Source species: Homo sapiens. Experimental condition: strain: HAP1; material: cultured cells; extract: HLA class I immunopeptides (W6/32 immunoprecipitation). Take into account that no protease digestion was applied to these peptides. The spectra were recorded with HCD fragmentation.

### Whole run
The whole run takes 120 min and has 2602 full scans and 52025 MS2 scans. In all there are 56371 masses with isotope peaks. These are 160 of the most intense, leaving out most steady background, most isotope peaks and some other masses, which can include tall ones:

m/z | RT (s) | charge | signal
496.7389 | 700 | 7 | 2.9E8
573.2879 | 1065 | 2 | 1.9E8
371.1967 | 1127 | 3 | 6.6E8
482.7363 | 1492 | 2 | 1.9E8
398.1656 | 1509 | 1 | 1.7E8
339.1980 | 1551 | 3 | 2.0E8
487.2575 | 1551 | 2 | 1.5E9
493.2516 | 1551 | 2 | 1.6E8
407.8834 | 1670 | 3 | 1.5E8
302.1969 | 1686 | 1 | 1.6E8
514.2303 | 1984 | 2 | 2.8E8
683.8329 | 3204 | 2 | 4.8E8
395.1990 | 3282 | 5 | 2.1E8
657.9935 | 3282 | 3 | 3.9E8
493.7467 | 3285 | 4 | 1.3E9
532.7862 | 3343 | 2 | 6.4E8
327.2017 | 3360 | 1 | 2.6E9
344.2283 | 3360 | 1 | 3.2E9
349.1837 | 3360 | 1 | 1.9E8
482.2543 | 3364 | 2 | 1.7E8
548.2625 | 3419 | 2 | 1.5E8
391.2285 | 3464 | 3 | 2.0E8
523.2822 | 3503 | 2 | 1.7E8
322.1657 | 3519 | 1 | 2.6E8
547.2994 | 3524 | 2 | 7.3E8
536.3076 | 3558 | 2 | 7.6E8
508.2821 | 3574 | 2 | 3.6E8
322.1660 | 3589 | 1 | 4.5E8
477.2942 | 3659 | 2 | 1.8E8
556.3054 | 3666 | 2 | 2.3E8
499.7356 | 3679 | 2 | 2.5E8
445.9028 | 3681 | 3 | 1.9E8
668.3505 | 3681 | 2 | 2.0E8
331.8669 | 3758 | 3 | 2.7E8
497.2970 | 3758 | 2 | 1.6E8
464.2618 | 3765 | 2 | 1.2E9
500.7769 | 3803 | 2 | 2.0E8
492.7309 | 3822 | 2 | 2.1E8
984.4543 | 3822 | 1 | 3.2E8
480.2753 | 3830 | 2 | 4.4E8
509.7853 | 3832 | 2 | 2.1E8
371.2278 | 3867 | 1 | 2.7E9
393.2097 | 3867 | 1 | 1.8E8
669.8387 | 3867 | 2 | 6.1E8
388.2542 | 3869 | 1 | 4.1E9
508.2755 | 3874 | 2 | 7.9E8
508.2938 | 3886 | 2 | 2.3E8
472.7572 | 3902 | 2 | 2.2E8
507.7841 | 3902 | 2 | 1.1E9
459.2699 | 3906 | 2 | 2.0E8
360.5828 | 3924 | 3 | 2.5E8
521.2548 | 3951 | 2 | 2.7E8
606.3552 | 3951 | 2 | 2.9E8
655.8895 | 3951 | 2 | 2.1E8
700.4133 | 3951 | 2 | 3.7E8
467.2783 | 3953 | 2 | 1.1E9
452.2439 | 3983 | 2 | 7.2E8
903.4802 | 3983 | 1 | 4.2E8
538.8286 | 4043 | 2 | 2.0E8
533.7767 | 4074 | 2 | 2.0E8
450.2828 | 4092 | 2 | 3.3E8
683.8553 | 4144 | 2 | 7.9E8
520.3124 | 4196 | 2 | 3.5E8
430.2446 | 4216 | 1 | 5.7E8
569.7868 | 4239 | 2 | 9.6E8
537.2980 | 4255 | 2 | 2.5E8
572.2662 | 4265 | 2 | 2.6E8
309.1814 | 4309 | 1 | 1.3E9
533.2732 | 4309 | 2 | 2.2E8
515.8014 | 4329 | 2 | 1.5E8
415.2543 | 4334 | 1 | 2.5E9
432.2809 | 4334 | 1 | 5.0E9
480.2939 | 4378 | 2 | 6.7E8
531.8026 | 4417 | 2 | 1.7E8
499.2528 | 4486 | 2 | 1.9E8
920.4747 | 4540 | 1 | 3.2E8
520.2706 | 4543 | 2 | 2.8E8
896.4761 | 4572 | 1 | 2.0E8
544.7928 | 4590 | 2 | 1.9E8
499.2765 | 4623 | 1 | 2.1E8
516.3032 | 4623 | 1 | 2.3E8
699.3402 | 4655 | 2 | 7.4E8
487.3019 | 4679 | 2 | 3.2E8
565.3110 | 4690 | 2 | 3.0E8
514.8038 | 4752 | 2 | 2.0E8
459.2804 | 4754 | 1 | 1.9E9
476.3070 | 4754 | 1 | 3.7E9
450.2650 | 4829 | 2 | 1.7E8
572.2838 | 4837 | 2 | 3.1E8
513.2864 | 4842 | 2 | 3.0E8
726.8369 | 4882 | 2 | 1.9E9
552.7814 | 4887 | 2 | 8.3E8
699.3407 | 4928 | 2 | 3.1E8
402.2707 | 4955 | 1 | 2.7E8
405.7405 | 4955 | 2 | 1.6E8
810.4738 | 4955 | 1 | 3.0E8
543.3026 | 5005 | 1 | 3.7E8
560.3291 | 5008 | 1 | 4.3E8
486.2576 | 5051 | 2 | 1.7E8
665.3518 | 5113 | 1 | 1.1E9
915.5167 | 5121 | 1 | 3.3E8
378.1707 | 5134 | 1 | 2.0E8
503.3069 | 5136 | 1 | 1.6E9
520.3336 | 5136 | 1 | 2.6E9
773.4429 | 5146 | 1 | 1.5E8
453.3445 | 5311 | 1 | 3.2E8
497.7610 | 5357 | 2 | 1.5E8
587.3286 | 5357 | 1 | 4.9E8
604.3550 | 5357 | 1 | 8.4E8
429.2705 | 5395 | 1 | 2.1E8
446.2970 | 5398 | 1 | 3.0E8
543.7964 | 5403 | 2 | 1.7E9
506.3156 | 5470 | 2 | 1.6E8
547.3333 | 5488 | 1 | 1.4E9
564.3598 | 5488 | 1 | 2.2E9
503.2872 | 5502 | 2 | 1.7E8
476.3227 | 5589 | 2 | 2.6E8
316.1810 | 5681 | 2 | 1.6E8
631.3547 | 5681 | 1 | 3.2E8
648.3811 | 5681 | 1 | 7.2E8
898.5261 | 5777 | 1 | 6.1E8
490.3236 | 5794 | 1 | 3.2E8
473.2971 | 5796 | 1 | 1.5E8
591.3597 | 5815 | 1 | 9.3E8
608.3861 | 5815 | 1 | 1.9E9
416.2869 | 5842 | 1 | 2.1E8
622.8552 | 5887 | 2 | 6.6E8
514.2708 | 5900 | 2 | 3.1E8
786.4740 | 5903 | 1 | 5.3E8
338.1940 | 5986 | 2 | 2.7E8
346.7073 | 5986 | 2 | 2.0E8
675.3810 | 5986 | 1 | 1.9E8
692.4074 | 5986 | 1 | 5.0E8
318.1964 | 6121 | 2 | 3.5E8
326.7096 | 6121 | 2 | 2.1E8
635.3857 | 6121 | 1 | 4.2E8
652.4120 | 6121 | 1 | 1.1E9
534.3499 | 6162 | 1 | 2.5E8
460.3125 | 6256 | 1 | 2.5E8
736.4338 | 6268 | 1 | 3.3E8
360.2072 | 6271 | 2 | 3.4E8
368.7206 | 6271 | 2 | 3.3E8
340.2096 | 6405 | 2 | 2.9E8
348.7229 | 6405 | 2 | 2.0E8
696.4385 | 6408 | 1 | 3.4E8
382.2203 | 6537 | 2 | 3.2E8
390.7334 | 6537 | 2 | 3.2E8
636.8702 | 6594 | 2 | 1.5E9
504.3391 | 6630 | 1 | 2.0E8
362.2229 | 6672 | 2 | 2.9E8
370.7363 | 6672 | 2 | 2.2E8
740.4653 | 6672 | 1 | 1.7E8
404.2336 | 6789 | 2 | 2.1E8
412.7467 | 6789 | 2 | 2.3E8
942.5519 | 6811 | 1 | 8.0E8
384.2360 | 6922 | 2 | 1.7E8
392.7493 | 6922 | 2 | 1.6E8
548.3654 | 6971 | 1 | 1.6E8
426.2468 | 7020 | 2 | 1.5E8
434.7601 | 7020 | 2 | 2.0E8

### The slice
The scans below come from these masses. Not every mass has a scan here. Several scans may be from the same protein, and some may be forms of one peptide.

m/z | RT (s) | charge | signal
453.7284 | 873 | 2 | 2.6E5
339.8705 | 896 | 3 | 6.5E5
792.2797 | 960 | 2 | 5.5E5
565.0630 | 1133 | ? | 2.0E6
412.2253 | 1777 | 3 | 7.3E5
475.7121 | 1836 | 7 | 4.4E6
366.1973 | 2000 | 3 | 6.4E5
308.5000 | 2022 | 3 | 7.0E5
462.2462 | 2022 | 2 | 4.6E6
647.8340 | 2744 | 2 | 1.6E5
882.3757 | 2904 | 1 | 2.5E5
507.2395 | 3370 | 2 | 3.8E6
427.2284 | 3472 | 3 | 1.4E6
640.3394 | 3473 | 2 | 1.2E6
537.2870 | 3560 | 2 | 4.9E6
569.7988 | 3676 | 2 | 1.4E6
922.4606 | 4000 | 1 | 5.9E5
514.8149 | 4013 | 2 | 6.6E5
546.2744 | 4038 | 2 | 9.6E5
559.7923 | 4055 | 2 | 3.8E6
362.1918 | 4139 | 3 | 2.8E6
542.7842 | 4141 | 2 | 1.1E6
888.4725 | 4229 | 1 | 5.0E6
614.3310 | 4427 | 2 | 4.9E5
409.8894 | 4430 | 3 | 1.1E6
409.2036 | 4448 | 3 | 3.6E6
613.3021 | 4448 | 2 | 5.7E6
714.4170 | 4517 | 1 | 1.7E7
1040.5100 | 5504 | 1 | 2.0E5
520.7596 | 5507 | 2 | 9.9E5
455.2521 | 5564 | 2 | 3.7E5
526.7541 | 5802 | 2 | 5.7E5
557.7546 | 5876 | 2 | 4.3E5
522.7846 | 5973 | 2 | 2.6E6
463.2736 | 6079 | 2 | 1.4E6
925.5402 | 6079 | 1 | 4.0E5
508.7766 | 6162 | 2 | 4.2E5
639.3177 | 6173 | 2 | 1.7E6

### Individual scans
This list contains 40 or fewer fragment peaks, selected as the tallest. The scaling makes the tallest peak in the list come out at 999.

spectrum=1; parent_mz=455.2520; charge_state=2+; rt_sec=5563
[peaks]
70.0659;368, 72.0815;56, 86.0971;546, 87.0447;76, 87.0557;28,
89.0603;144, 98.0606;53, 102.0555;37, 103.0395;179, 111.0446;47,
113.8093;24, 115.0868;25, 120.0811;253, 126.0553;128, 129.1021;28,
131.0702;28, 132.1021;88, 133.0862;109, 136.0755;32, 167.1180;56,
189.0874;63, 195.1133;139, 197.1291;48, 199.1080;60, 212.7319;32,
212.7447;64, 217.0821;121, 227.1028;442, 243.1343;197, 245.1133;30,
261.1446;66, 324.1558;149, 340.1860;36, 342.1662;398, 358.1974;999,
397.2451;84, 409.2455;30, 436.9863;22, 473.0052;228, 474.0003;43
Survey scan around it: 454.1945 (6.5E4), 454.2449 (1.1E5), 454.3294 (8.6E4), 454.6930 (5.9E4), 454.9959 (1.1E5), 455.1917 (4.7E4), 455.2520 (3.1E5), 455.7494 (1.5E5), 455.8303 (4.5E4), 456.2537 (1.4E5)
Marked peaks: none
Peptide candidates: unassigned

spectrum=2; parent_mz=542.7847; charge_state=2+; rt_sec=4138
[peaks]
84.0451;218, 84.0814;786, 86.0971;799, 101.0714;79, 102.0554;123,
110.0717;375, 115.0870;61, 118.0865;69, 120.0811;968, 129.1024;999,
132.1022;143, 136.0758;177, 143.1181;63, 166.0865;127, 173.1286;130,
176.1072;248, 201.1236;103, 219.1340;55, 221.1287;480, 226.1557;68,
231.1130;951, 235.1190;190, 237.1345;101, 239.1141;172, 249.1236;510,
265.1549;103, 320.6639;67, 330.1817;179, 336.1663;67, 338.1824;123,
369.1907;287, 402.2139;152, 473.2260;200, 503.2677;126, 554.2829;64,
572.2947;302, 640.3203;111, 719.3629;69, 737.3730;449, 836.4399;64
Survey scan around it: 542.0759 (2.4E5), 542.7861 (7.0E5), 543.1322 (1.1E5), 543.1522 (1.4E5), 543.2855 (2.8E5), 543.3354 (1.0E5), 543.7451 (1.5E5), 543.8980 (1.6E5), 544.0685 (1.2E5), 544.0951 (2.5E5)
Marked peaks: Imm-H (110.0717), Imm-F (120.0811), y1 (166.0865), int TV-CO (173.1286), int TV (201.1236), a2 (221.1287), b2-H2O (231.1130), int PH (235.1190), int HV (237.1345), int HT (239.1141), b2 (249.1236), y2 (265.1549), y5++ (320.6639), b3-H2O (330.1817), int PHT (336.1663), int THV (338.1824), y6++ (369.1907), y3 (402.2139), int PHTH (473.2260), int PHTHV (572.2947), y5 (640.3203), y6-H2O (719.3629), y6 (737.3730), y7 (836.4399)
Peptide candidates:
* FTVPHTHVF (prob. 0.99)

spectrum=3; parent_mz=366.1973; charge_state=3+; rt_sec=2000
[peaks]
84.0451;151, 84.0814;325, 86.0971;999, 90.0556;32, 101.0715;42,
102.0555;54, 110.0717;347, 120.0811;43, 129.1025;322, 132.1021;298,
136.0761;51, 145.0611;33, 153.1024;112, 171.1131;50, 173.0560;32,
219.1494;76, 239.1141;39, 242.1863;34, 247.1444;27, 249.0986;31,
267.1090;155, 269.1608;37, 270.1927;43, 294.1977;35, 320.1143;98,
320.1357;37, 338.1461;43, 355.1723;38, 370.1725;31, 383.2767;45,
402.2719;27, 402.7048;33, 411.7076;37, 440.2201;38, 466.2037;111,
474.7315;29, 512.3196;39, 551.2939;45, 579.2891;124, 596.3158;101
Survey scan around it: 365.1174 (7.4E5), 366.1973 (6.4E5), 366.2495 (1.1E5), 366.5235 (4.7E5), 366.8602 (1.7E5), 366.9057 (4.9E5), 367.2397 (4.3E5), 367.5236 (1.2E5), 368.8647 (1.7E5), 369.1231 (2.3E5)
Marked peaks: Imm-E-H2O (84.0451), Imm-K-NH3 (84.0814), Imm-L/I (86.0971), Imm-Q (101.0715), Imm-E (102.0555), Imm-H (110.0717), y1 (132.1021), int GS (145.0611), a2 (239.1141), int LK (242.1863), b2-H2O (249.0986), b2 (267.1090), b3-H2O (320.1357), b3 (338.1461), b7-NH3++ (402.7048), b4 (466.2037), b9-NH3++ (474.7315), a5 (551.2939), b5 (579.2891)
Peptide candidates:
* HEAQLKNGSL (prob. 0.99)

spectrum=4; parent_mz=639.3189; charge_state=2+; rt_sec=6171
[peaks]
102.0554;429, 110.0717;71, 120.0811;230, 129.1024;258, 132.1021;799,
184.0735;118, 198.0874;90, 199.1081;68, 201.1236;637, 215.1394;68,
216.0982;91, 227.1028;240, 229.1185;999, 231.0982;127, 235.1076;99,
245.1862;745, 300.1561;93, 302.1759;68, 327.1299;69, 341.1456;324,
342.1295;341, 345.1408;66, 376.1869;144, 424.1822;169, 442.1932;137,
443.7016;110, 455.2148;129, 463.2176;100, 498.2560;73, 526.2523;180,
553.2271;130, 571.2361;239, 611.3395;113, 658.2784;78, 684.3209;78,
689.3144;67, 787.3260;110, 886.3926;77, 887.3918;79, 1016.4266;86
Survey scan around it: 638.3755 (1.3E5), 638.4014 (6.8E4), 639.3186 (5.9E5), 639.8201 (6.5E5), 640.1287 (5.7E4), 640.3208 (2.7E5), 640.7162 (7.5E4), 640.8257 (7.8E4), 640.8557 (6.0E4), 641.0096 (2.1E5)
Marked peaks: Imm-E (102.0554), Imm-F (120.0811), y1 (132.1021), int NT-H2O (198.0874), int PE-CO (199.1081), a2 (201.1236), int NT (216.0982), int PE (227.1028), b2 (229.1185), int TE (231.0982), int FS (235.1076), y2 (245.1862), int ENT-H2O (327.1299), int PEN (341.1456), int ENT (345.1408), b3 (376.1869), int PENT (442.1932), b4 (463.2176), int PENTE (571.2361), int PENTEL (684.3209), b6 (689.3144), b8-H2O (886.3926), b8-H2O iso1 (887.3918), b9-NH3 (1016.4266)
Peptide candidates:
* VEFSPENTELL (prob. 0.99)

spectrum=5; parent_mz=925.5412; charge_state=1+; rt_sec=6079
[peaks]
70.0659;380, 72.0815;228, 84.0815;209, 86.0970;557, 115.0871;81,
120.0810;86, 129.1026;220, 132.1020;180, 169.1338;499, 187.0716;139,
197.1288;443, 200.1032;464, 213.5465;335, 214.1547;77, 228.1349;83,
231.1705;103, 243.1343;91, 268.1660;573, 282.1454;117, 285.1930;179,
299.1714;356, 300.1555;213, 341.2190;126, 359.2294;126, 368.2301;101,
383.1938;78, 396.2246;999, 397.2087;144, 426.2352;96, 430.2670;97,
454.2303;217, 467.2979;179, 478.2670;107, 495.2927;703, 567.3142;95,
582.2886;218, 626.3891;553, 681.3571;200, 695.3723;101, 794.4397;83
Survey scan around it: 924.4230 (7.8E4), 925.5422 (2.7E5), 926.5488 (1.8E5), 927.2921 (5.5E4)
Marked peaks: Imm-P (70.0659), Imm-V (72.0815), Imm-L/I (86.0970), y1 (132.1020), b2 (187.0716), y2 (231.1705), int PVA (268.1660), int VAQ (299.1714), b3 (300.1555), y3-H2O (341.2190), y3 (359.2294), int PVAQ (396.2246), b4 (397.2087), y4 (430.2670), b5-H2O (478.2670), int PVAQV (495.2927), b6 (567.3142), y6 (626.3891), b7 (695.3723), b8 (794.4397)
Peptide candidates:
* GEIPVAQVL (prob. 0.99)

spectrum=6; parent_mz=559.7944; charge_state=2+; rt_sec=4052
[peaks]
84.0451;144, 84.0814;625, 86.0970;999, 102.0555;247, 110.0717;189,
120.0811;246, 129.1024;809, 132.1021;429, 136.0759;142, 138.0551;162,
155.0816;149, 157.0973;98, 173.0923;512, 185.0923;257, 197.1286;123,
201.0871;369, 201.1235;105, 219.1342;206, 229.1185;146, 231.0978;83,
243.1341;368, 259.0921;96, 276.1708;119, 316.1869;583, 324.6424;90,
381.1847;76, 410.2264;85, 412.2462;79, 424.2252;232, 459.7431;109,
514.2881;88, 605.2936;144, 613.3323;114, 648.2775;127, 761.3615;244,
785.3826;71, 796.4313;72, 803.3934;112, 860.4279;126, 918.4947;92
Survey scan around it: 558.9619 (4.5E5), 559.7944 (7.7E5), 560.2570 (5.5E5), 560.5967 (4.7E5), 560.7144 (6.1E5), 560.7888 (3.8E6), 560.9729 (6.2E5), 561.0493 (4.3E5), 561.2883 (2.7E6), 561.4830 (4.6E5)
Marked peaks: Imm-E-H2O (84.0451), Imm-K-NH3 (84.0814), Imm-L/I (86.0970), Imm-E (102.0555), Imm-F (120.0811), y1 (132.1021), int PS-CO (157.0973), a2 (173.0923), int PS (185.0923), b2 (201.0871), y2-H2O (201.1235), y2 (219.1342), int FK (276.1708), y3 (316.1869), y5 (514.2881), b5 (605.2936), b7-H2O (785.3826), b7 (803.3934), y8 (918.4947)
Peptide candidates:
* AEFKEPTPSL (prob. 0.99)

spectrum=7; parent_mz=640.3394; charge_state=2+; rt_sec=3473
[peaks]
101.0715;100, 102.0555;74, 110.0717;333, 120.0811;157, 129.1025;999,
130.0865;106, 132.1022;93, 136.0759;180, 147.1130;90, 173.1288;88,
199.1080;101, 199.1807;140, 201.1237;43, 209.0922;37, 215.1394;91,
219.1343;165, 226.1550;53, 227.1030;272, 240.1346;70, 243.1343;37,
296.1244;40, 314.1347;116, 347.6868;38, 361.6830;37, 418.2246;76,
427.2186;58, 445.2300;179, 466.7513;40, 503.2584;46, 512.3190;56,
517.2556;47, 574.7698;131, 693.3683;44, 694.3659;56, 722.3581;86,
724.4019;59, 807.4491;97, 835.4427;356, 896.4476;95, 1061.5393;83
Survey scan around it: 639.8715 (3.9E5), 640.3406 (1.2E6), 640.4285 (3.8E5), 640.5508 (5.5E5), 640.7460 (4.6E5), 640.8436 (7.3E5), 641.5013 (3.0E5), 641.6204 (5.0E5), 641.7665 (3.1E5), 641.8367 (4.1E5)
Marked peaks: Imm-E (102.0555), Imm-H (110.0717), y1 (132.1022), y2-H2O (201.1237), y2 (219.1343), int PES-H2O (296.1244), int PES (314.1347), b6++ (361.6830), b7++ (418.2246), y4-H2O (427.2186), y4 (445.2300), b8++ (466.7513), a6 (694.3659), b6 (722.3581), a7 (807.4491), b7 (835.4427), b9 (1061.5393)
Peptide candidates:
* AEHREVLPESL (prob. 0.99)

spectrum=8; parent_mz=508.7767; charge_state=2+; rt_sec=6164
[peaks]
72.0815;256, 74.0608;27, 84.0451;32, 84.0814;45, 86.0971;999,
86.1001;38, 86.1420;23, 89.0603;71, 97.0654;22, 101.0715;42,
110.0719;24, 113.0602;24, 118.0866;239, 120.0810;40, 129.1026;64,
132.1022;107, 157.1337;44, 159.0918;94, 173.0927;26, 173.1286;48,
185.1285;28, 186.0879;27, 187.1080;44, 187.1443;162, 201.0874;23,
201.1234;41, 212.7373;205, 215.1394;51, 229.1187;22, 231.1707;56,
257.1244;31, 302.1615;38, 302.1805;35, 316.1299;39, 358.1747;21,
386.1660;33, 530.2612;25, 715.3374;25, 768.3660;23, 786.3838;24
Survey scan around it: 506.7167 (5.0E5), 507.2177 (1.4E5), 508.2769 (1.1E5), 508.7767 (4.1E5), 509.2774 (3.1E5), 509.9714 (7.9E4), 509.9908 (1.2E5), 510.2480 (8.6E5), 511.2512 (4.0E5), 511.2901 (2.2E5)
Marked peaks: Imm-V (72.0815), a1 (74.0608), Imm-E-H2O (84.0451), Imm-L/I (86.0971), Imm-Q (101.0715), y1 (118.0866), int AL-CO (157.1337), Imm-W (159.0918), int AL (185.1285), int GQ (186.0879), a2 (187.1443), b2 (215.1394), y2 (231.1707), int GQA (257.1244), int WE (316.1299), int EGQA (386.1660), b4 (530.2612), b6 (715.3374), b7-H2O (768.3660), b7 (786.3838)
Peptide candidates:
* TLWEGQALV (prob. 0.99)

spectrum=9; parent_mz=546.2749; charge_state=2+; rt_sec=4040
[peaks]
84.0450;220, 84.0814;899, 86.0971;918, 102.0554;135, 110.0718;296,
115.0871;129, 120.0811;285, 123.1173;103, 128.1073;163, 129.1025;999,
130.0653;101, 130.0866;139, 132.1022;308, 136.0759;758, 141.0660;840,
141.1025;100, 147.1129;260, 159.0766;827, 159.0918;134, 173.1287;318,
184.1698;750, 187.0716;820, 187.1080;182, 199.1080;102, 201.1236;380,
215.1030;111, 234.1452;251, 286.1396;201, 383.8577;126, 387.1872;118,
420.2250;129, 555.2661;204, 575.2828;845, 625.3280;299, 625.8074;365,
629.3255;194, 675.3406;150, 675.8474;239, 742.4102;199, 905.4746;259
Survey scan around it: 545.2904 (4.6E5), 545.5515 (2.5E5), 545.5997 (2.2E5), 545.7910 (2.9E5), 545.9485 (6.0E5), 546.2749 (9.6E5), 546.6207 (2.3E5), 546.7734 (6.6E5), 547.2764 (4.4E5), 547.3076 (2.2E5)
Marked peaks: Imm-E-H2O (84.0450), Imm-L/I (86.0971), Imm-E (102.0554), y1 (132.1022), Imm-Y (136.0759), a2 (159.0766), b2 (187.0716), y5 (629.3255), y6 (742.4102), y7 (905.4746)
Peptide candidates:
* GEYLRPEDL (prob. 0.98)

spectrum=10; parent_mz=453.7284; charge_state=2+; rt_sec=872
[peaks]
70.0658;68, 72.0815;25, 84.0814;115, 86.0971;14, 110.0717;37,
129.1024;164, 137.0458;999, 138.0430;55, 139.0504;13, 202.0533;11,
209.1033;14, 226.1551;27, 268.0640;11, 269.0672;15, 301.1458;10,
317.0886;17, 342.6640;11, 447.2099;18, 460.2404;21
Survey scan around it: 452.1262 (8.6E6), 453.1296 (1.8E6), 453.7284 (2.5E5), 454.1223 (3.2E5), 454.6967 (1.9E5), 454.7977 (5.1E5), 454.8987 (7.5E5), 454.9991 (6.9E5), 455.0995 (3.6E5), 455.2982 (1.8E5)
Marked peaks: Imm-P (70.0658), Imm-V (72.0815), Imm-H (110.0717), b2 (209.1033), b6++ (301.1458), b7-H2O++ (342.6640), b4 (447.2099), y5 (460.2404)
Peptide candidates:
* HATHPGTSV (prob. 0.90)

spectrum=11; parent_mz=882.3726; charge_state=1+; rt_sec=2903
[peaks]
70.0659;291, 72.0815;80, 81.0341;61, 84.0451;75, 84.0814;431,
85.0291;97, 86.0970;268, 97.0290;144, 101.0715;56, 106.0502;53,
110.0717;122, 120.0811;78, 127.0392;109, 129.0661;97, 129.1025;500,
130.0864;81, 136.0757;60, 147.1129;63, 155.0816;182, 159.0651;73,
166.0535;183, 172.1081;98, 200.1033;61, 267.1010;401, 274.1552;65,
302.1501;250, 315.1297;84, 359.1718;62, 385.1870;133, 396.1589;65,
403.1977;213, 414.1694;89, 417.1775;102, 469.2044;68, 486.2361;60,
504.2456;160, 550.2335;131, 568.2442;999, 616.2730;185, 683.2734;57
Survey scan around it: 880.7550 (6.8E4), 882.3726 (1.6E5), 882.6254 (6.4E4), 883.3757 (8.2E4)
Marked peaks: Imm-P (70.0659), a2 (101.0715), Imm-F (120.0811), b2 (129.0661), int PG (155.0816), y1 (166.0535), a3 (172.1081), b3 (200.1033), y2 (267.1010), int PGF (302.1501), b4 (315.1297), y3-H2O (396.1589), int PGFT (403.1977), y3 (414.1694), int DPGF (417.1775), b6 (469.2044), y5-CH4SO (504.2456), y5-H2O (550.2335), y5 (568.2442), b7 (616.2730), y6 (683.2734)
Peptide candidates:
* GAADPGFTM[+15.9949] (prob. 0.99)

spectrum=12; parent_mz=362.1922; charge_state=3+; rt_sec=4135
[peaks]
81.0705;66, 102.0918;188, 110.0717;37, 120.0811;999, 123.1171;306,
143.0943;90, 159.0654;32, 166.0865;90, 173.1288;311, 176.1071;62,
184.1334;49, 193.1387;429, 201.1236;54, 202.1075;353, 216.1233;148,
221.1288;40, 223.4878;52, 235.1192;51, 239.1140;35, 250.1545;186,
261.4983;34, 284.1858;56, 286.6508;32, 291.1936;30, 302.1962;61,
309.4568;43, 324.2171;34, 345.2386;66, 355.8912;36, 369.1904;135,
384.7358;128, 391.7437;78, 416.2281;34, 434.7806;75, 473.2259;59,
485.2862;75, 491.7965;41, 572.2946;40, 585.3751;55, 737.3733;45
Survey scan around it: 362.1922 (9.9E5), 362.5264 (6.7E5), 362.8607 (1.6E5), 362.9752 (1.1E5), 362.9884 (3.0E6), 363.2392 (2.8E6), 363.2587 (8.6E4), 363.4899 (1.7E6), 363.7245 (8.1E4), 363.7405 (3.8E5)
The same neutral mass as scan 2, at another charge and at about the same time. Shared peaks include scan 2's y1, y6 and y6++.
Marked peaks: Imm-H (110.0717), Imm-F (120.0811), y1 (166.0865), a2 (221.1288), y6++ (369.1904), int PHTH (473.2259), int PHTHV (572.2946), y6 (737.3733)
Peptide candidates:
* FTVPHTHVF (prob. 0.80)
* something unlisted (prob. 0.20)

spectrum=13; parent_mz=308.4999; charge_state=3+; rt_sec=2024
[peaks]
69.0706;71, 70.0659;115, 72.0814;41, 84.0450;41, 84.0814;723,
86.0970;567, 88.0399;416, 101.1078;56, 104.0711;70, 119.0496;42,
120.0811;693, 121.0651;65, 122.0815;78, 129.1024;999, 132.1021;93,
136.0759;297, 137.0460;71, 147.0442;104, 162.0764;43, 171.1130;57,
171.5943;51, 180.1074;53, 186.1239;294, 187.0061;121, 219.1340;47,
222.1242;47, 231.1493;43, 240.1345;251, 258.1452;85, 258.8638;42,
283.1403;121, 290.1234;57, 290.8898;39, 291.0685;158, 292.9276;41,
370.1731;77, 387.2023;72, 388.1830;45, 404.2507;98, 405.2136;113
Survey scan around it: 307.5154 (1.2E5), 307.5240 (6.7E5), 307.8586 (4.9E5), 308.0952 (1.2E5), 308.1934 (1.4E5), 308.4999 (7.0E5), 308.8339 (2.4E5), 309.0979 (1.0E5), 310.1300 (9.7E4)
Marked peaks: Imm-E-H2O (84.0450), Imm-K-NH3 (84.0814), Imm-L/I (86.0970), Imm-D (88.0399), a1 (101.1078), Imm-F (120.0811), b2-NH3++ (121.0651), y1 (132.1021), y2 (219.1340), b2-H2O (240.1345), b2 (258.1452), b3-H2O (387.2023), b3-NH3 (388.1830), y4 (404.2507), b3 (405.2136)
Peptide candidates:
* KEFDGKSL (prob. 0.99)

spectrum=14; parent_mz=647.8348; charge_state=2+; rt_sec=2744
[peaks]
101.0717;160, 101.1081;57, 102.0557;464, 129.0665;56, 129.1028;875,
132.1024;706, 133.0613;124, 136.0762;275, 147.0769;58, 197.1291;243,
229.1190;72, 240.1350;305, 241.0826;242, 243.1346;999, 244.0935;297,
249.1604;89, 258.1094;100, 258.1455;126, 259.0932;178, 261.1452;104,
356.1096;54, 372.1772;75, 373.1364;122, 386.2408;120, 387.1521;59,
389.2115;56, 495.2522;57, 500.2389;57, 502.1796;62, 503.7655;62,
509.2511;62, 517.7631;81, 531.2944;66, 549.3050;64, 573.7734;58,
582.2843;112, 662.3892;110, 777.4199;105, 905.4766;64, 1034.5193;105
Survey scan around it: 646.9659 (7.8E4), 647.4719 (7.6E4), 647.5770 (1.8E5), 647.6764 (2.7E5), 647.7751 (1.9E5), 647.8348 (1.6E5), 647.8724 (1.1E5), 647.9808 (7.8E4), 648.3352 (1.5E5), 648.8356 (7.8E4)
Marked peaks: Imm-Q (101.0717), a1 (101.1081), Imm-E (102.0557), y1 (132.1024), Imm-Y (136.0762), int ID (229.1190), b2-H2O (240.1350), int EE-H2O (241.0826), y2-H2O (243.1346), int DQ (244.0935), int QE (258.1094), b2 (258.1455), int EE (259.0932), y2 (261.1452), y3-H2O (372.1772), int DQE (373.1364), b3 (386.2408), int QEE (387.1521), b6++ (389.2115), y4-H2O (500.2389), int DQEE (502.1796), b8-NH3++ (509.2511), b8++ (517.7631), b4-H2O (531.2944), b4 (549.3050), b9-NH3++ (573.7734), b9++ (582.2843), b5 (662.3892), b6 (777.4199), b7 (905.4766), b8 (1034.5193)
Peptide candidates:
* KEKYIDQEEL (prob. 0.99)

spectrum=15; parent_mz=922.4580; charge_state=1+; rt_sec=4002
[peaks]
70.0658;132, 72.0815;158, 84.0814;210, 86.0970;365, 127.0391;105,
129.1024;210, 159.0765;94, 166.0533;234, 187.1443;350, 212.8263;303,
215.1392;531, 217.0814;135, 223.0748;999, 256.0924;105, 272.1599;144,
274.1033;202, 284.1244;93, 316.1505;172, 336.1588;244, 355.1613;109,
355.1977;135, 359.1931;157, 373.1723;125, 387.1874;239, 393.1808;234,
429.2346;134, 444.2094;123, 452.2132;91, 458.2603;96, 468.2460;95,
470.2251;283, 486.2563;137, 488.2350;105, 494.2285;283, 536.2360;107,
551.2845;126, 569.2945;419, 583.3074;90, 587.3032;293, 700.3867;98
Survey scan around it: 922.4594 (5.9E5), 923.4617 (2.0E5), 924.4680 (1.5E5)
Marked peaks: Imm-V (72.0815), Imm-L/I (86.0970), y2-CH4SO (159.0765), y1 (166.0533), a2 (187.1443), b2 (215.1392), int DT (217.0814), y2 (223.0748), int DTG-H2O (256.0924), y3-CH4SO (272.1599), int DTG (274.1033), int VDT (316.1505), y3 (336.1588), int VDTG (373.1723), int DTGI (387.1874), y4 (393.1808), b4 (429.2346), y5 (494.2285), b6-H2O (569.2945), b6 (587.3032), b7 (700.3867)
Peptide candidates:
* TIVDTGIGM[+15.9949] (prob. 0.50)
* TLVDTGIGM[+15.9949] (prob. 0.50)

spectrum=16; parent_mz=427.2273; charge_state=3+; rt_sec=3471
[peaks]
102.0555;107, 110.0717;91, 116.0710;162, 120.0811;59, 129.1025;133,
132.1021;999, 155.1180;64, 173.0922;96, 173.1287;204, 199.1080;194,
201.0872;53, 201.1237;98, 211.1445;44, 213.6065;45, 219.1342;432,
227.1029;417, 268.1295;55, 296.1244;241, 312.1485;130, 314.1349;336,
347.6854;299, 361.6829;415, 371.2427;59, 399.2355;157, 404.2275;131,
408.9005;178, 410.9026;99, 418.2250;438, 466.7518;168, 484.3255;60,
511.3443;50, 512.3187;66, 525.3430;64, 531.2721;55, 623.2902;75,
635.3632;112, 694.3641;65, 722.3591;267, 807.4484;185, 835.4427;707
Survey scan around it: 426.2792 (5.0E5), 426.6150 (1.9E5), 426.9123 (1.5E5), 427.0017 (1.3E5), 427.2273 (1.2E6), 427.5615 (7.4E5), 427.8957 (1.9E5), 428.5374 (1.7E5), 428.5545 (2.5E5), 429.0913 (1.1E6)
The same neutral mass as scan 7, in a different charge state and at about the same time. The peaks in common include scan 7's b6, b6++, b7, b7++, b8++, y1 and y2.
Marked peaks: Imm-E (102.0555), Imm-H (110.0717), y1 (132.1021), a2 (173.0922), int PE-CO (199.1080), b2 (201.0872), y2-H2O (201.1237), int LP (211.1445), y2 (219.1342), int PE (227.1029), int PES-H2O (296.1244), b5++ (312.1485), int PES (314.1349), b6++ (361.6829), b7++ (418.2250), b8++ (466.7518), b9++ (531.2721), b5 (623.2902), a6 (694.3641), b6 (722.3591), a7 (807.4484), b7 (835.4427)
Peptide candidates:
* AEHREVLPESL (prob. 0.99)

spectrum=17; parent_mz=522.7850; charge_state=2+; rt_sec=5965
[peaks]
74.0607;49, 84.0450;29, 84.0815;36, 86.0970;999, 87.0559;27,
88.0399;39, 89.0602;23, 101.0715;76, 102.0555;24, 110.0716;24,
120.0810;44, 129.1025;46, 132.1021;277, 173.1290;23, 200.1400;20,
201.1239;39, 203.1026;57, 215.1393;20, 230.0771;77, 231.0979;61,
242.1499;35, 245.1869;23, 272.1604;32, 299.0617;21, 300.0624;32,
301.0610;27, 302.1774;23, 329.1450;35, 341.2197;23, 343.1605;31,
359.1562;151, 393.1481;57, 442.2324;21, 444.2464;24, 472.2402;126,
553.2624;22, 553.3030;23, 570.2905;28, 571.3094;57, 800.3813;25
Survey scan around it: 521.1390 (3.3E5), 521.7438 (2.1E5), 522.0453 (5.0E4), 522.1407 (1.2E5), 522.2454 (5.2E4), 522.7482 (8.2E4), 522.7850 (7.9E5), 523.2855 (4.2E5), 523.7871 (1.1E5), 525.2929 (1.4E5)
Marked peaks: a1 (74.0607), Imm-E-H2O (84.0450), Imm-L/I (86.0970), Imm-N (87.0559), Imm-D (88.0399), Imm-Q (101.0715), Imm-E (102.0555), y1 (132.1021), a2 (203.1026), int ND (230.0771), b2 (231.0979), int QL (242.1499), y2 (245.1869), int VND (329.1450), int QLV (341.2197), int NDI (343.1605), b3 (359.1562), int LVND (442.2324), a4 (444.2464), b4 (472.2402), b5-H2O (553.3030), b5 (571.3094), b7 (800.3813)
Peptide candidates:
* TEQLVNDIL (prob. 0.99)

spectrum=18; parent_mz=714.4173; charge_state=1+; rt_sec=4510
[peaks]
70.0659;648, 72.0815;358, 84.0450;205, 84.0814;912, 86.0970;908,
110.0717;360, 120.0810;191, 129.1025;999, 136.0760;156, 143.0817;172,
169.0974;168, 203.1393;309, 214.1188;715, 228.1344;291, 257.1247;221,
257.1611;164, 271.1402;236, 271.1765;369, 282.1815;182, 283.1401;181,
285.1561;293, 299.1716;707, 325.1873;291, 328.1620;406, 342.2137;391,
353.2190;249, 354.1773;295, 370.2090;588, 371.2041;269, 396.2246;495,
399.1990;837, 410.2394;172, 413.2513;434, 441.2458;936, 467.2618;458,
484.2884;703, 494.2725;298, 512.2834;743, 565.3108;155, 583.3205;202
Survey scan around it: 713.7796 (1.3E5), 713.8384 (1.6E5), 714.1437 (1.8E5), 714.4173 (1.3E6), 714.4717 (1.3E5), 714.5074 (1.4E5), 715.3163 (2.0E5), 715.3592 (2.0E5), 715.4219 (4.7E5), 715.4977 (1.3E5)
Marked peaks: Imm-L/I (86.0970), y2 (203.1393), int AAA (214.1188), b3 (228.1344), int GAAA (271.1402), a4 (271.1765), int AAAA (285.1561), b4 (299.1716), a5 (342.2137), b5 (370.2090), a6 (413.2513), b6 (441.2458), a7 (484.2884), b7-H2O (494.2725), b7 (512.2834), b8-H2O (565.3108), b8 (583.3205)
Peptide candidates:
* GLGAAAAAL (prob. 0.80)
* AAAAGGLAL (prob. 0.05)
* something unlisted (prob. 0.15)

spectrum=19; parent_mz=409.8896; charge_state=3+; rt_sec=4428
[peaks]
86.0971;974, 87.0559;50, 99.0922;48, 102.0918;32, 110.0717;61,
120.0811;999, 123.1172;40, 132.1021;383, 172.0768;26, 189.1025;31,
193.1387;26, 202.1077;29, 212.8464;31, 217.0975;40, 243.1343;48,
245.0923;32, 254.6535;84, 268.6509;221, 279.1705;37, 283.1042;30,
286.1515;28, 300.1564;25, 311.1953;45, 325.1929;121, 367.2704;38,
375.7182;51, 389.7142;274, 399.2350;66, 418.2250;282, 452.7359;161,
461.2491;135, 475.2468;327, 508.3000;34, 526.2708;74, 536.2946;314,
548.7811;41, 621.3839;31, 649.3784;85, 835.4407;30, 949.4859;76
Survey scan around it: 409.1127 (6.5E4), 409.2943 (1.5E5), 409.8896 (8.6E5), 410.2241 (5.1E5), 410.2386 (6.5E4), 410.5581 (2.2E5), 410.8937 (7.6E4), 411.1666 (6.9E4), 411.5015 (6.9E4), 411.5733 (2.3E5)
Marked peaks: Imm-L/I (86.0971), Imm-N (87.0559), Imm-H (110.0717), Imm-F (120.0811), y1 (132.1021), int EL (243.1343), b4++ (268.6509), y2 (279.1705), b2 (286.1515), int LEG (300.1564), b5++ (325.1929), b6++ (389.7142), b3 (399.2350), b7++ (418.2250), b8++ (475.2468), a4 (508.3000), b4 (536.2946), b9++ (548.7811), a5 (621.3839), b5 (649.3784), b7 (835.4407), b8 (949.4859)
Peptide candidates:
* RELHLEGNFL (prob. 0.99)

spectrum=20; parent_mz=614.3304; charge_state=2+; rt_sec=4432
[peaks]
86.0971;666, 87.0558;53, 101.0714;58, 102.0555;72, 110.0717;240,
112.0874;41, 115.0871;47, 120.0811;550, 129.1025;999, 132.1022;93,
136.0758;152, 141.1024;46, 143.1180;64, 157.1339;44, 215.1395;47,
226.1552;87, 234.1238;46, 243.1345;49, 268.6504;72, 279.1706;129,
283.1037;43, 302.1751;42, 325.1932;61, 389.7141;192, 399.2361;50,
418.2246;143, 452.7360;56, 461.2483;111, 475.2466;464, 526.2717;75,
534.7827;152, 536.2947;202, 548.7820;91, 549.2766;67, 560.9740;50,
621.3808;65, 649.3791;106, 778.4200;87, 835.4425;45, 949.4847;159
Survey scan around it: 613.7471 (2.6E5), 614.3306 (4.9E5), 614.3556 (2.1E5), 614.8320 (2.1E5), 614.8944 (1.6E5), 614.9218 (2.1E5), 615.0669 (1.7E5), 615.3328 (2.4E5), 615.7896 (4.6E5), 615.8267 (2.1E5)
The same neutral mass as scan 19, in a different charge state and at about the same time. The peaks in common include scan 19's b6++, b7, b7++, b8, b8++, b9++, y1 and y2.
Marked peaks: Imm-L/I (86.0971), Imm-N (87.0558), Imm-E (102.0555), Imm-H (110.0717), Imm-R-NH3 (112.0874), Imm-F (120.0811), y1 (132.1022), int EL-CO (215.1395), int EL (243.1345), y2 (279.1706), b5++ (325.1932), b6++ (389.7141), b3 (399.2361), b7++ (418.2246), b8++ (475.2466), b4 (536.2947), b9++ (548.7820), a5 (621.3808), b5 (649.3791), b6 (778.4200), b7 (835.4425), b8 (949.4847)
Peptide candidates:
* RELHLEGNFL (prob. 0.99)

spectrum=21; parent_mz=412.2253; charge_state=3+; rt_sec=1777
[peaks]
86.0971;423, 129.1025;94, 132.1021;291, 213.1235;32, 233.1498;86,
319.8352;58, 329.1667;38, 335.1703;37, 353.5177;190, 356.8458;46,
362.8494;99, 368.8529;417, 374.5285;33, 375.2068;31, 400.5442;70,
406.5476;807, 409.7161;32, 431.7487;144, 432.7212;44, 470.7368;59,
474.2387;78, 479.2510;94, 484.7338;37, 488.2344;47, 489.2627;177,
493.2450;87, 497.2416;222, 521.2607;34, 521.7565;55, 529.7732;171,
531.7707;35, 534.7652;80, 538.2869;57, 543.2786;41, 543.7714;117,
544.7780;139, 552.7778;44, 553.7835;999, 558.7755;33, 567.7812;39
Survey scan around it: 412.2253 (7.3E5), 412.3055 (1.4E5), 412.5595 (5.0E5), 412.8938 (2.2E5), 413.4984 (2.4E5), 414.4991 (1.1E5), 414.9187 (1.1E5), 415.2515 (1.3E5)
Marked peaks: Imm-L/I (86.0971), y1 (132.1021), y2 (233.1498), p-NH3+++ (406.5476), y7++ (431.7487), y8++ (489.2627), b8-NH3++ (493.2450), b9-H2O++ (543.2786), b9-NH3++ (543.7714), y9-H2O++ (544.7780), y9++ (553.7835)
Peptide candidates:
* KEDRGRPYTL (prob. 0.99)

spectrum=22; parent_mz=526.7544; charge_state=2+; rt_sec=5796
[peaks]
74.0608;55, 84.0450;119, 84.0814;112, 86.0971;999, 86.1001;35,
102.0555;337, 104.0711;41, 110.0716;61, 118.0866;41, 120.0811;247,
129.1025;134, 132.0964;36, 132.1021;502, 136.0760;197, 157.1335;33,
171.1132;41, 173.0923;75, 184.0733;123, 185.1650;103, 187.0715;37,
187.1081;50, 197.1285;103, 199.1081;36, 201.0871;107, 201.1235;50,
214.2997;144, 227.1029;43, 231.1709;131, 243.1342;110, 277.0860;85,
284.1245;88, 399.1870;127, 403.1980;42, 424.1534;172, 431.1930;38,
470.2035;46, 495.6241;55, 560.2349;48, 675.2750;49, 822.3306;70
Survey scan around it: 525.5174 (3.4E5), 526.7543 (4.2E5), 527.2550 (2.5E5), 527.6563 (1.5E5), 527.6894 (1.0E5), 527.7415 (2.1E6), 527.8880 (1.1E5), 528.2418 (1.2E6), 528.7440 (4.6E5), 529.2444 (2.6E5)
Marked peaks: Imm-T (74.0608), Imm-E-H2O (84.0450), Imm-L/I (86.0971), Imm-E (102.0555), Imm-F (120.0811), y1 (132.1021), int PT-CO (171.1132), int TA (173.0923), int PT (199.1081), int AE (201.0871), y2 (231.1709), b2 (277.0860), int PTAE (399.1870), b3 (424.1534), b6-H2O (675.2750), b7 (822.3306)
Peptide candidates:
* M[+15.9949]EFPTAEVL (prob. 0.98)

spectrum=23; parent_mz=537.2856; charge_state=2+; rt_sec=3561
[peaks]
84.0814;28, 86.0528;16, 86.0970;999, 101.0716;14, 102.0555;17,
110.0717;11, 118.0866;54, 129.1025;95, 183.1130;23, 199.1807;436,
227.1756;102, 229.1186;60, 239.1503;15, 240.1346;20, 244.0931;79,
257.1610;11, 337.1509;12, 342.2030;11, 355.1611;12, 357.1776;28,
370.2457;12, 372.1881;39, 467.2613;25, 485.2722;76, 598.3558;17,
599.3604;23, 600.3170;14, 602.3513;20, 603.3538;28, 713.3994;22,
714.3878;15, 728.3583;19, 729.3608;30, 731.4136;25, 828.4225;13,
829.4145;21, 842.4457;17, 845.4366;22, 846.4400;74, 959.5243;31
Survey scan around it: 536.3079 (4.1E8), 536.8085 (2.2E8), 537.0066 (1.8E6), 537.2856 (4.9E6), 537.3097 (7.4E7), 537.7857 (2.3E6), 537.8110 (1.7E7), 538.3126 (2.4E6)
Marked peaks: Imm-L/I (86.0970), Imm-E (102.0555), y2-NH3 (229.1186), b2 (244.0931), b5 (600.3170), b6 (713.3994), y6-NH3 (714.3878), y6 (731.4136), b7 (828.4225), y8 (959.5243)
Peptide candidates:
* NEVRTLDNL (prob. 0.99)

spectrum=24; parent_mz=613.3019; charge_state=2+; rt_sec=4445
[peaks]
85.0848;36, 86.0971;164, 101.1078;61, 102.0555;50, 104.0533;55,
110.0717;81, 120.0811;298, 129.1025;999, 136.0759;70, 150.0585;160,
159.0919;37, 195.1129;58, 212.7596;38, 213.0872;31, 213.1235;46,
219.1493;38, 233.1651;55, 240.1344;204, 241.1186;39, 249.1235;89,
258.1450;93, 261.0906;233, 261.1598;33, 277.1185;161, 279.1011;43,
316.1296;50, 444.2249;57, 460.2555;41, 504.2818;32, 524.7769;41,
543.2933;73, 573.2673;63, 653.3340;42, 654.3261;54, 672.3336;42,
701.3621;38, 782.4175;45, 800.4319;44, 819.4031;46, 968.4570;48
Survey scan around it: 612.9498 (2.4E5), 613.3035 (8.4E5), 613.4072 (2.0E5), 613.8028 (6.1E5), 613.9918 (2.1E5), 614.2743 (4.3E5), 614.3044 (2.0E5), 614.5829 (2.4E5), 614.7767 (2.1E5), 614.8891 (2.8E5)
Marked peaks: a1 (101.1078), Imm-E (102.0555), Imm-M (104.0533), Imm-F (120.0811), y1 (150.0585), Imm-W (159.0919), b2-H2O (240.1344), b2-NH3 (241.1186), int FE-CO (249.1235), b2 (258.1450), y2-H2O (261.0906), int FE (277.1185), y2 (279.1011), int EW (316.1296), b3 (444.2249), int EKVF (504.2818), int WEKV (543.2933), b4 (573.2673), y5 (653.3340), b5 (701.3621), b6-H2O (782.4175), b6 (800.4319), y7 (968.4570)
Peptide candidates:
* KEWEKVFEM (prob. 0.99)

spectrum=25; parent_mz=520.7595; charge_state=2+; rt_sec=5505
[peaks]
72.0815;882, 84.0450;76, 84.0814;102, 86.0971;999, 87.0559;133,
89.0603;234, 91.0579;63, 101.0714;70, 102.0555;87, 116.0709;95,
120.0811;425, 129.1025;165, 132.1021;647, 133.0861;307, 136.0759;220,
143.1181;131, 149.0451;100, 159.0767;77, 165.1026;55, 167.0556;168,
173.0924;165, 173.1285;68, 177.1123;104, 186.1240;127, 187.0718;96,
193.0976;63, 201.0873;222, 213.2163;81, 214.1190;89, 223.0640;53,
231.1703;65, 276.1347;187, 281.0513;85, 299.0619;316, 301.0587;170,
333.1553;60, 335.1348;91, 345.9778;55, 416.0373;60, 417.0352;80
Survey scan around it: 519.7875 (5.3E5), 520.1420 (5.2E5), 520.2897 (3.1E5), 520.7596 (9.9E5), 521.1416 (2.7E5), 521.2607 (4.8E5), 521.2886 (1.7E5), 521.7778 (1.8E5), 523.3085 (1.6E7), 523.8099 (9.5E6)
Marked peaks: Imm-V (72.0815), Imm-E-H2O (84.0450), Imm-L/I (86.0971), Imm-N (87.0559), Imm-Q (101.0714), Imm-E (102.0555), Imm-F (120.0811), y1 (132.1021), Imm-Y (136.0759), a2 (173.0924), int NV-CO (186.1240), b2 (201.0873), int NV (214.1190), y2 (231.1703), int FQ (276.1347), int FQG (333.1553), int GYN (335.1348)
Peptide candidates:
* AEFQGYNVL (prob. 0.90)

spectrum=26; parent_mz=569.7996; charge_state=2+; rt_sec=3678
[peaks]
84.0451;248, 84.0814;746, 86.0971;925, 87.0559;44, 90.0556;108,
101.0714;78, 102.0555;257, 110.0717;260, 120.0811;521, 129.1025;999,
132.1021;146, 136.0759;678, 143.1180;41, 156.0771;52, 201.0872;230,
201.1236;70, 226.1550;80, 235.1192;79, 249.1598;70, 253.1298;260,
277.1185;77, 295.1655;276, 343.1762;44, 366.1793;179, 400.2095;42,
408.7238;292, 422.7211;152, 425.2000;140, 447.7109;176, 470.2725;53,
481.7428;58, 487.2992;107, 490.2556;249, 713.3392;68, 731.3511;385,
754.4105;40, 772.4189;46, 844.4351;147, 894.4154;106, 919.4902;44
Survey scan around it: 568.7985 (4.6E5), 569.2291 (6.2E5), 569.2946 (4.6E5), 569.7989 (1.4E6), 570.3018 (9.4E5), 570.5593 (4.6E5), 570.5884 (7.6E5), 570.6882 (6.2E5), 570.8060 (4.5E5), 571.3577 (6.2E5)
Marked peaks: Imm-E-H2O (84.0451), Imm-K-NH3 (84.0814), Imm-L/I (86.0971), Imm-E (102.0555), y1 (132.1021), Imm-Y (136.0759), y2 (295.1655), b6++ (366.1793), b7++ (422.7211), b6-H2O (713.3392), b6 (731.3511), b7 (844.4351)
Peptide candidates:
* REKMADIYL (prob. 0.90)

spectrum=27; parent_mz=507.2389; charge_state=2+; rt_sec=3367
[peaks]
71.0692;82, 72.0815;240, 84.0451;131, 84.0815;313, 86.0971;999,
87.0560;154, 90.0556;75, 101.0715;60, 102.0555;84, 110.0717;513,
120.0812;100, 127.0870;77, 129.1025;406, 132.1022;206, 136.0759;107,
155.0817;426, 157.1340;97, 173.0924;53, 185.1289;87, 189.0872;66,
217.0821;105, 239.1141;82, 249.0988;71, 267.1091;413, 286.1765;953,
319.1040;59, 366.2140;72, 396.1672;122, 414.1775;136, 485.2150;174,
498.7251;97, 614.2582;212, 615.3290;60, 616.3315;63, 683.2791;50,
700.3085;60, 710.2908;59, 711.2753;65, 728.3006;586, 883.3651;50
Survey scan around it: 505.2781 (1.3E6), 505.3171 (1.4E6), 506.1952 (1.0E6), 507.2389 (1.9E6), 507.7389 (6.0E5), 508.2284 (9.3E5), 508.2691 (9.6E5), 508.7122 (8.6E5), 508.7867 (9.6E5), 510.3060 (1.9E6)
Marked peaks: Imm-E-H2O (84.0451), Imm-L/I (86.0971), Imm-N (87.0560), Imm-E (102.0555), Imm-H (110.0717), Imm-F (120.0812), int PG-CO (127.0870), y1 (132.1022), int PG (155.0817), a2 (239.1141), b2-H2O (249.0988), b2 (267.1091), y3 (286.1765), b3-H2O (396.1672), b3 (414.1775), b4 (485.2150), p-NH3++ (498.7251), b5 (614.2582), a6 (700.3085), b6-H2O (710.2908), b6-NH3 (711.2753), b6 (728.3006)
Peptide candidates:
* HEFAENPGL (prob. 0.99)

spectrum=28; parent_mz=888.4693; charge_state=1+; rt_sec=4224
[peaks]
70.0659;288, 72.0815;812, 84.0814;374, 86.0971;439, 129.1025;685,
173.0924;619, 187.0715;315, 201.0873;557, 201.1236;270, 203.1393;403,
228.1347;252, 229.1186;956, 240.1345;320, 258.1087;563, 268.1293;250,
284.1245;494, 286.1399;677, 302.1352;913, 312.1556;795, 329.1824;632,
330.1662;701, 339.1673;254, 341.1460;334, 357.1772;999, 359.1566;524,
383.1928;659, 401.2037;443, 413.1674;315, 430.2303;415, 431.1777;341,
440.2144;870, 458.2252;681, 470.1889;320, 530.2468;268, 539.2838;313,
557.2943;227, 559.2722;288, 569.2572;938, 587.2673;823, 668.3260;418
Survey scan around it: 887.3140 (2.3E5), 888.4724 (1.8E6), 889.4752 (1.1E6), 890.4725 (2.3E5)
Marked peaks: Imm-V (72.0815), Imm-L/I (86.0971), a2 (201.1236), y2 (203.1393), int GVA (228.1347), b2 (229.1186), int AEG (258.1087), int EGV-H2O (268.1293), int ETA-H2O (284.1245), int EGV (286.1399), int ETA (302.1352), b3 (330.1662), int AEGV (357.1772), int TAEG (359.1566), b4-H2O (383.1928), b4 (401.2037), int ETAE (431.1777), b5 (530.2468), a6 (559.2722), b6-H2O (569.2572), b6 (587.2673), b7-H2O (668.3260)
Peptide candidates:
* VETAEGVAL (prob. 0.99)

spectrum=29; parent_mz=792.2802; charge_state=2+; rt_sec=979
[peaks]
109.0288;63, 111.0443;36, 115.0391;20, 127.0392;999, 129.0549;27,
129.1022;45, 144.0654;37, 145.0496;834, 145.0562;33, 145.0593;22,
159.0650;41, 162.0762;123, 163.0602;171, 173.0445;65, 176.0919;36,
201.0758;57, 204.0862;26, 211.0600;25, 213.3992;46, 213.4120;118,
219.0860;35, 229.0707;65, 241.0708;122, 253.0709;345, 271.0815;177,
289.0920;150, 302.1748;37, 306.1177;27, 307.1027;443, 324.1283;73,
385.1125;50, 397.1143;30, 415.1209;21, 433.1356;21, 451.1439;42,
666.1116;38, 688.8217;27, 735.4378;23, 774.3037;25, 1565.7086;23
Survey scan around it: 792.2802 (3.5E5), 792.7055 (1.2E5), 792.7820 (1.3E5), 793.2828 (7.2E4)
Marked peaks: none
Peptide candidates: not identified

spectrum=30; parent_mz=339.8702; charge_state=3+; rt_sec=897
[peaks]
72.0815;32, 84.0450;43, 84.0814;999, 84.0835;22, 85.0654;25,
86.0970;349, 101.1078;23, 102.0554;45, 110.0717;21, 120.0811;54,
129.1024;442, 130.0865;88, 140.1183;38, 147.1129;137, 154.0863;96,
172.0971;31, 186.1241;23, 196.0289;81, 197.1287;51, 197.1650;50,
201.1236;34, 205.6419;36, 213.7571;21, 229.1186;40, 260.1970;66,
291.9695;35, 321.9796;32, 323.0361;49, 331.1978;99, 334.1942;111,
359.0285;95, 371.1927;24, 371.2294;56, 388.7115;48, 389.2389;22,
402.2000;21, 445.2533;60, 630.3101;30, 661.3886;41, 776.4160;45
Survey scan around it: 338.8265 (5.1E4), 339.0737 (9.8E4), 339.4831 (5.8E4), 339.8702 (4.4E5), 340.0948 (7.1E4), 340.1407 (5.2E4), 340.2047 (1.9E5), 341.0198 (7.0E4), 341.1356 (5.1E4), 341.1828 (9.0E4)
Marked peaks: Imm-E-H2O (84.0450), Imm-K-NH3 (84.0814), Imm-L/I (86.0970), a1 (101.1078), Imm-E (102.0554), y1-H2O (129.1024), y1-NH3 (130.0865), y1 (147.1129), y2 (260.1970), y6++ (331.1978), p-NH3+++ (334.1942), b7-NH3++ (371.1927), y3-H2O (371.2294), y7++ (388.7115), y3 (389.2389), int SGKE (402.2000), y8++ (445.2533), y6 (661.3886), y7 (776.4160)
Peptide candidates:
* KLDSGKELK (prob. 0.99)

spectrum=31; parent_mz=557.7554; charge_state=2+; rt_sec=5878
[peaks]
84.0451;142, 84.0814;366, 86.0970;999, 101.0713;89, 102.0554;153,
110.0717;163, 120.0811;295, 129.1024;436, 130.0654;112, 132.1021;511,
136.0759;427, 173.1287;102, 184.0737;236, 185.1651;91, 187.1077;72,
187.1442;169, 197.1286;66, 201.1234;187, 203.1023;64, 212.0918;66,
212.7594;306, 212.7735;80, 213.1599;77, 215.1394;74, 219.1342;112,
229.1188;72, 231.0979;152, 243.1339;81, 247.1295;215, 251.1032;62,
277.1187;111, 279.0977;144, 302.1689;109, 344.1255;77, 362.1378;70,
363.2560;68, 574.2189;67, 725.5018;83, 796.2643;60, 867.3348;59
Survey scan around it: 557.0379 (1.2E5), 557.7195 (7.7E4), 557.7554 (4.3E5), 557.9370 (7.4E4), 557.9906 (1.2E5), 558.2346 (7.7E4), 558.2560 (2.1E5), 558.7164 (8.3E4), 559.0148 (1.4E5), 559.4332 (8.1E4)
Marked peaks: Imm-E-H2O (84.0451), Imm-L/I (86.0970), Imm-E (102.0554), y1 (132.1021), Imm-Y (136.0759), a2 (203.1023), y2-H2O (229.1188), b2 (231.0979), y2 (247.1295), b3-H2O (344.1255), b3 (362.1378), b5-H2O (574.2189)
Peptide candidates:
* TEMETIYDL (prob. 0.98)

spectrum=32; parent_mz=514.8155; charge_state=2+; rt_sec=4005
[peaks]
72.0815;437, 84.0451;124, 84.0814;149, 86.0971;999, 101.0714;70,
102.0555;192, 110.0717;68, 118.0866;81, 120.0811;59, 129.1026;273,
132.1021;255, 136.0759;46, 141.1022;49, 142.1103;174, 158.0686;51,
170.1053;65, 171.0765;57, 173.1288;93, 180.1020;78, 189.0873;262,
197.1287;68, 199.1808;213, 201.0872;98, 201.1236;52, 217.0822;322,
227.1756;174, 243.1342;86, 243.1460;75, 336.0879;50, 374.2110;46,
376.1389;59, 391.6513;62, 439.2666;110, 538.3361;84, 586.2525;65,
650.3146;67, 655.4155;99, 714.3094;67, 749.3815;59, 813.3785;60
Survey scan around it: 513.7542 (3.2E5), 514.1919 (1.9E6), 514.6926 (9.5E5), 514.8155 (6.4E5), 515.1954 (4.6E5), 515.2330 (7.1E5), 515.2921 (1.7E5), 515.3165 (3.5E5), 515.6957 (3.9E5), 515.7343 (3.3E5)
Marked peaks: Imm-V (72.0815), Imm-K-NH3 (84.0814), Imm-L/I (86.0971), y1 (118.0866), a2 (199.1808), b2 (227.1756), b3 (374.2110), int PVNK (439.2666), int PVNKV (538.3361), y6 (655.4155)
Peptide candidates:
* ILM[+15.9949]PVNKVV (prob. 0.90)

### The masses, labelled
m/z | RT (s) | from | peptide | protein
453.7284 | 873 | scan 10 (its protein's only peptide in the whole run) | HATHPGTSV | NHSL1 (rests on one peptide)
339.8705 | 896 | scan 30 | KLDSGKELK | HSP90AB1 (or a close relative)
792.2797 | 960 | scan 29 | unknown | -
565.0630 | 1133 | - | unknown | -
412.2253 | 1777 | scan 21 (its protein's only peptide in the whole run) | KEDRGRPYTL | SPOUT1 (rests on one peptide)
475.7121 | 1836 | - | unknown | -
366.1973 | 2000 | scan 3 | HEAQLKNGSL | NUDC
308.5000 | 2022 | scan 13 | KEFDGKSL | HSP90AB1 (or a close relative)
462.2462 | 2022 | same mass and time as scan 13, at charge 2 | KEFDGKSL | HSP90AB1 (or a close relative)
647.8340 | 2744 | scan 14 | KEKYIDQEEL | HSP90AB1 (or a close relative)
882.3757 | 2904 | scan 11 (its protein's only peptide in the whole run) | GAADPGFTM[+15.9949] | LRCH2 (rests on one peptide)
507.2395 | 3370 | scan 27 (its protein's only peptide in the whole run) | HEFAENPGL | LPIN2 (rests on one peptide)
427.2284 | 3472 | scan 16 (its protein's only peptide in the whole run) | AEHREVLPESL | HAUS6 (rests on one peptide)
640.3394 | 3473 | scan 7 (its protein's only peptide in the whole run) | AEHREVLPESL | HAUS6 (rests on one peptide)
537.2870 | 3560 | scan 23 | NEVRTLDNL | TAF2
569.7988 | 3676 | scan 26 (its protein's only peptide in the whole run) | REKMADIYL | TTC21B (rests on one peptide)
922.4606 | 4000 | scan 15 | TIVDTGIGM[+15.9949] (I or L uncertain) | HSP90AB1 (or a close relative)
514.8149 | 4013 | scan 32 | ILM[+15.9949]PVNKVV | YEATS2
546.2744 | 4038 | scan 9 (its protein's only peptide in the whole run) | GEYLRPEDL | ANK2 (rests on one peptide)
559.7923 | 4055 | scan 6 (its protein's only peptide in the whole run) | AEFKEPTPSL | MISP3 (rests on one peptide)
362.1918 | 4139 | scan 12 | FTVPHTHVF (uncertain) | FBH1, if the peptide is right
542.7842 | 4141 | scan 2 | FTVPHTHVF | FBH1
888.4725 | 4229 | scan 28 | VETAEGVAL | FLOT2
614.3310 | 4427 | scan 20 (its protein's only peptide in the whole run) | RELHLEGNFL | LRRC20 (rests on one peptide)
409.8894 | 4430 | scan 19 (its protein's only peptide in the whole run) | RELHLEGNFL | LRRC20 (rests on one peptide)
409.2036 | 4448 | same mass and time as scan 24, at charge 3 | KEWEKVFEM | MCM6
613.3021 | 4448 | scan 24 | KEWEKVFEM | MCM6
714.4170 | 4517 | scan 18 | GLGAAAAAL (uncertain) | -
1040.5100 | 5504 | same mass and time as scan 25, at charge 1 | AEFQGYNVL | MCM3AP
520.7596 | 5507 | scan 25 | AEFQGYNVL | MCM3AP
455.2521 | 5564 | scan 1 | unknown | -
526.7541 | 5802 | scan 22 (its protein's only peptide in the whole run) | M[+15.9949]EFPTAEVL | ZSWIM1 (rests on one peptide)
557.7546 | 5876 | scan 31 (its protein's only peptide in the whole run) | TEMETIYDL | RUVBL2 (rests on one peptide)
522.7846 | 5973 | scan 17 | TEQLVNDIL | YEATS2
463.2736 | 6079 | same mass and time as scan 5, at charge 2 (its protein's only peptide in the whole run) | GEIPVAQVL | DGKE (rests on one peptide)
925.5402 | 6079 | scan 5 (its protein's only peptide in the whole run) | GEIPVAQVL | DGKE (rests on one peptide)
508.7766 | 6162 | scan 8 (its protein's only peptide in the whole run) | TLWEGQALV | TECPR1 (rests on one peptide)
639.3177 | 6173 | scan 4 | VEFSPENTELL | BBS4

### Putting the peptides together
- Scans 13, 14, 15 and 30: 4 peptides of Heat shock protein HSP 90-beta (HSP90AB1, P08238). These scans cover residues 64-72, 85-93, 273-282 and 526-533 of its 724 residues. Each could also come from a close relative.
- Scans 17 and 32: 2 peptides of YEATS domain-containing protein 2 (YEATS2, Q9ULM3). These scans cover residues 1069-1077 and 1364-1372 of its 1422 residues.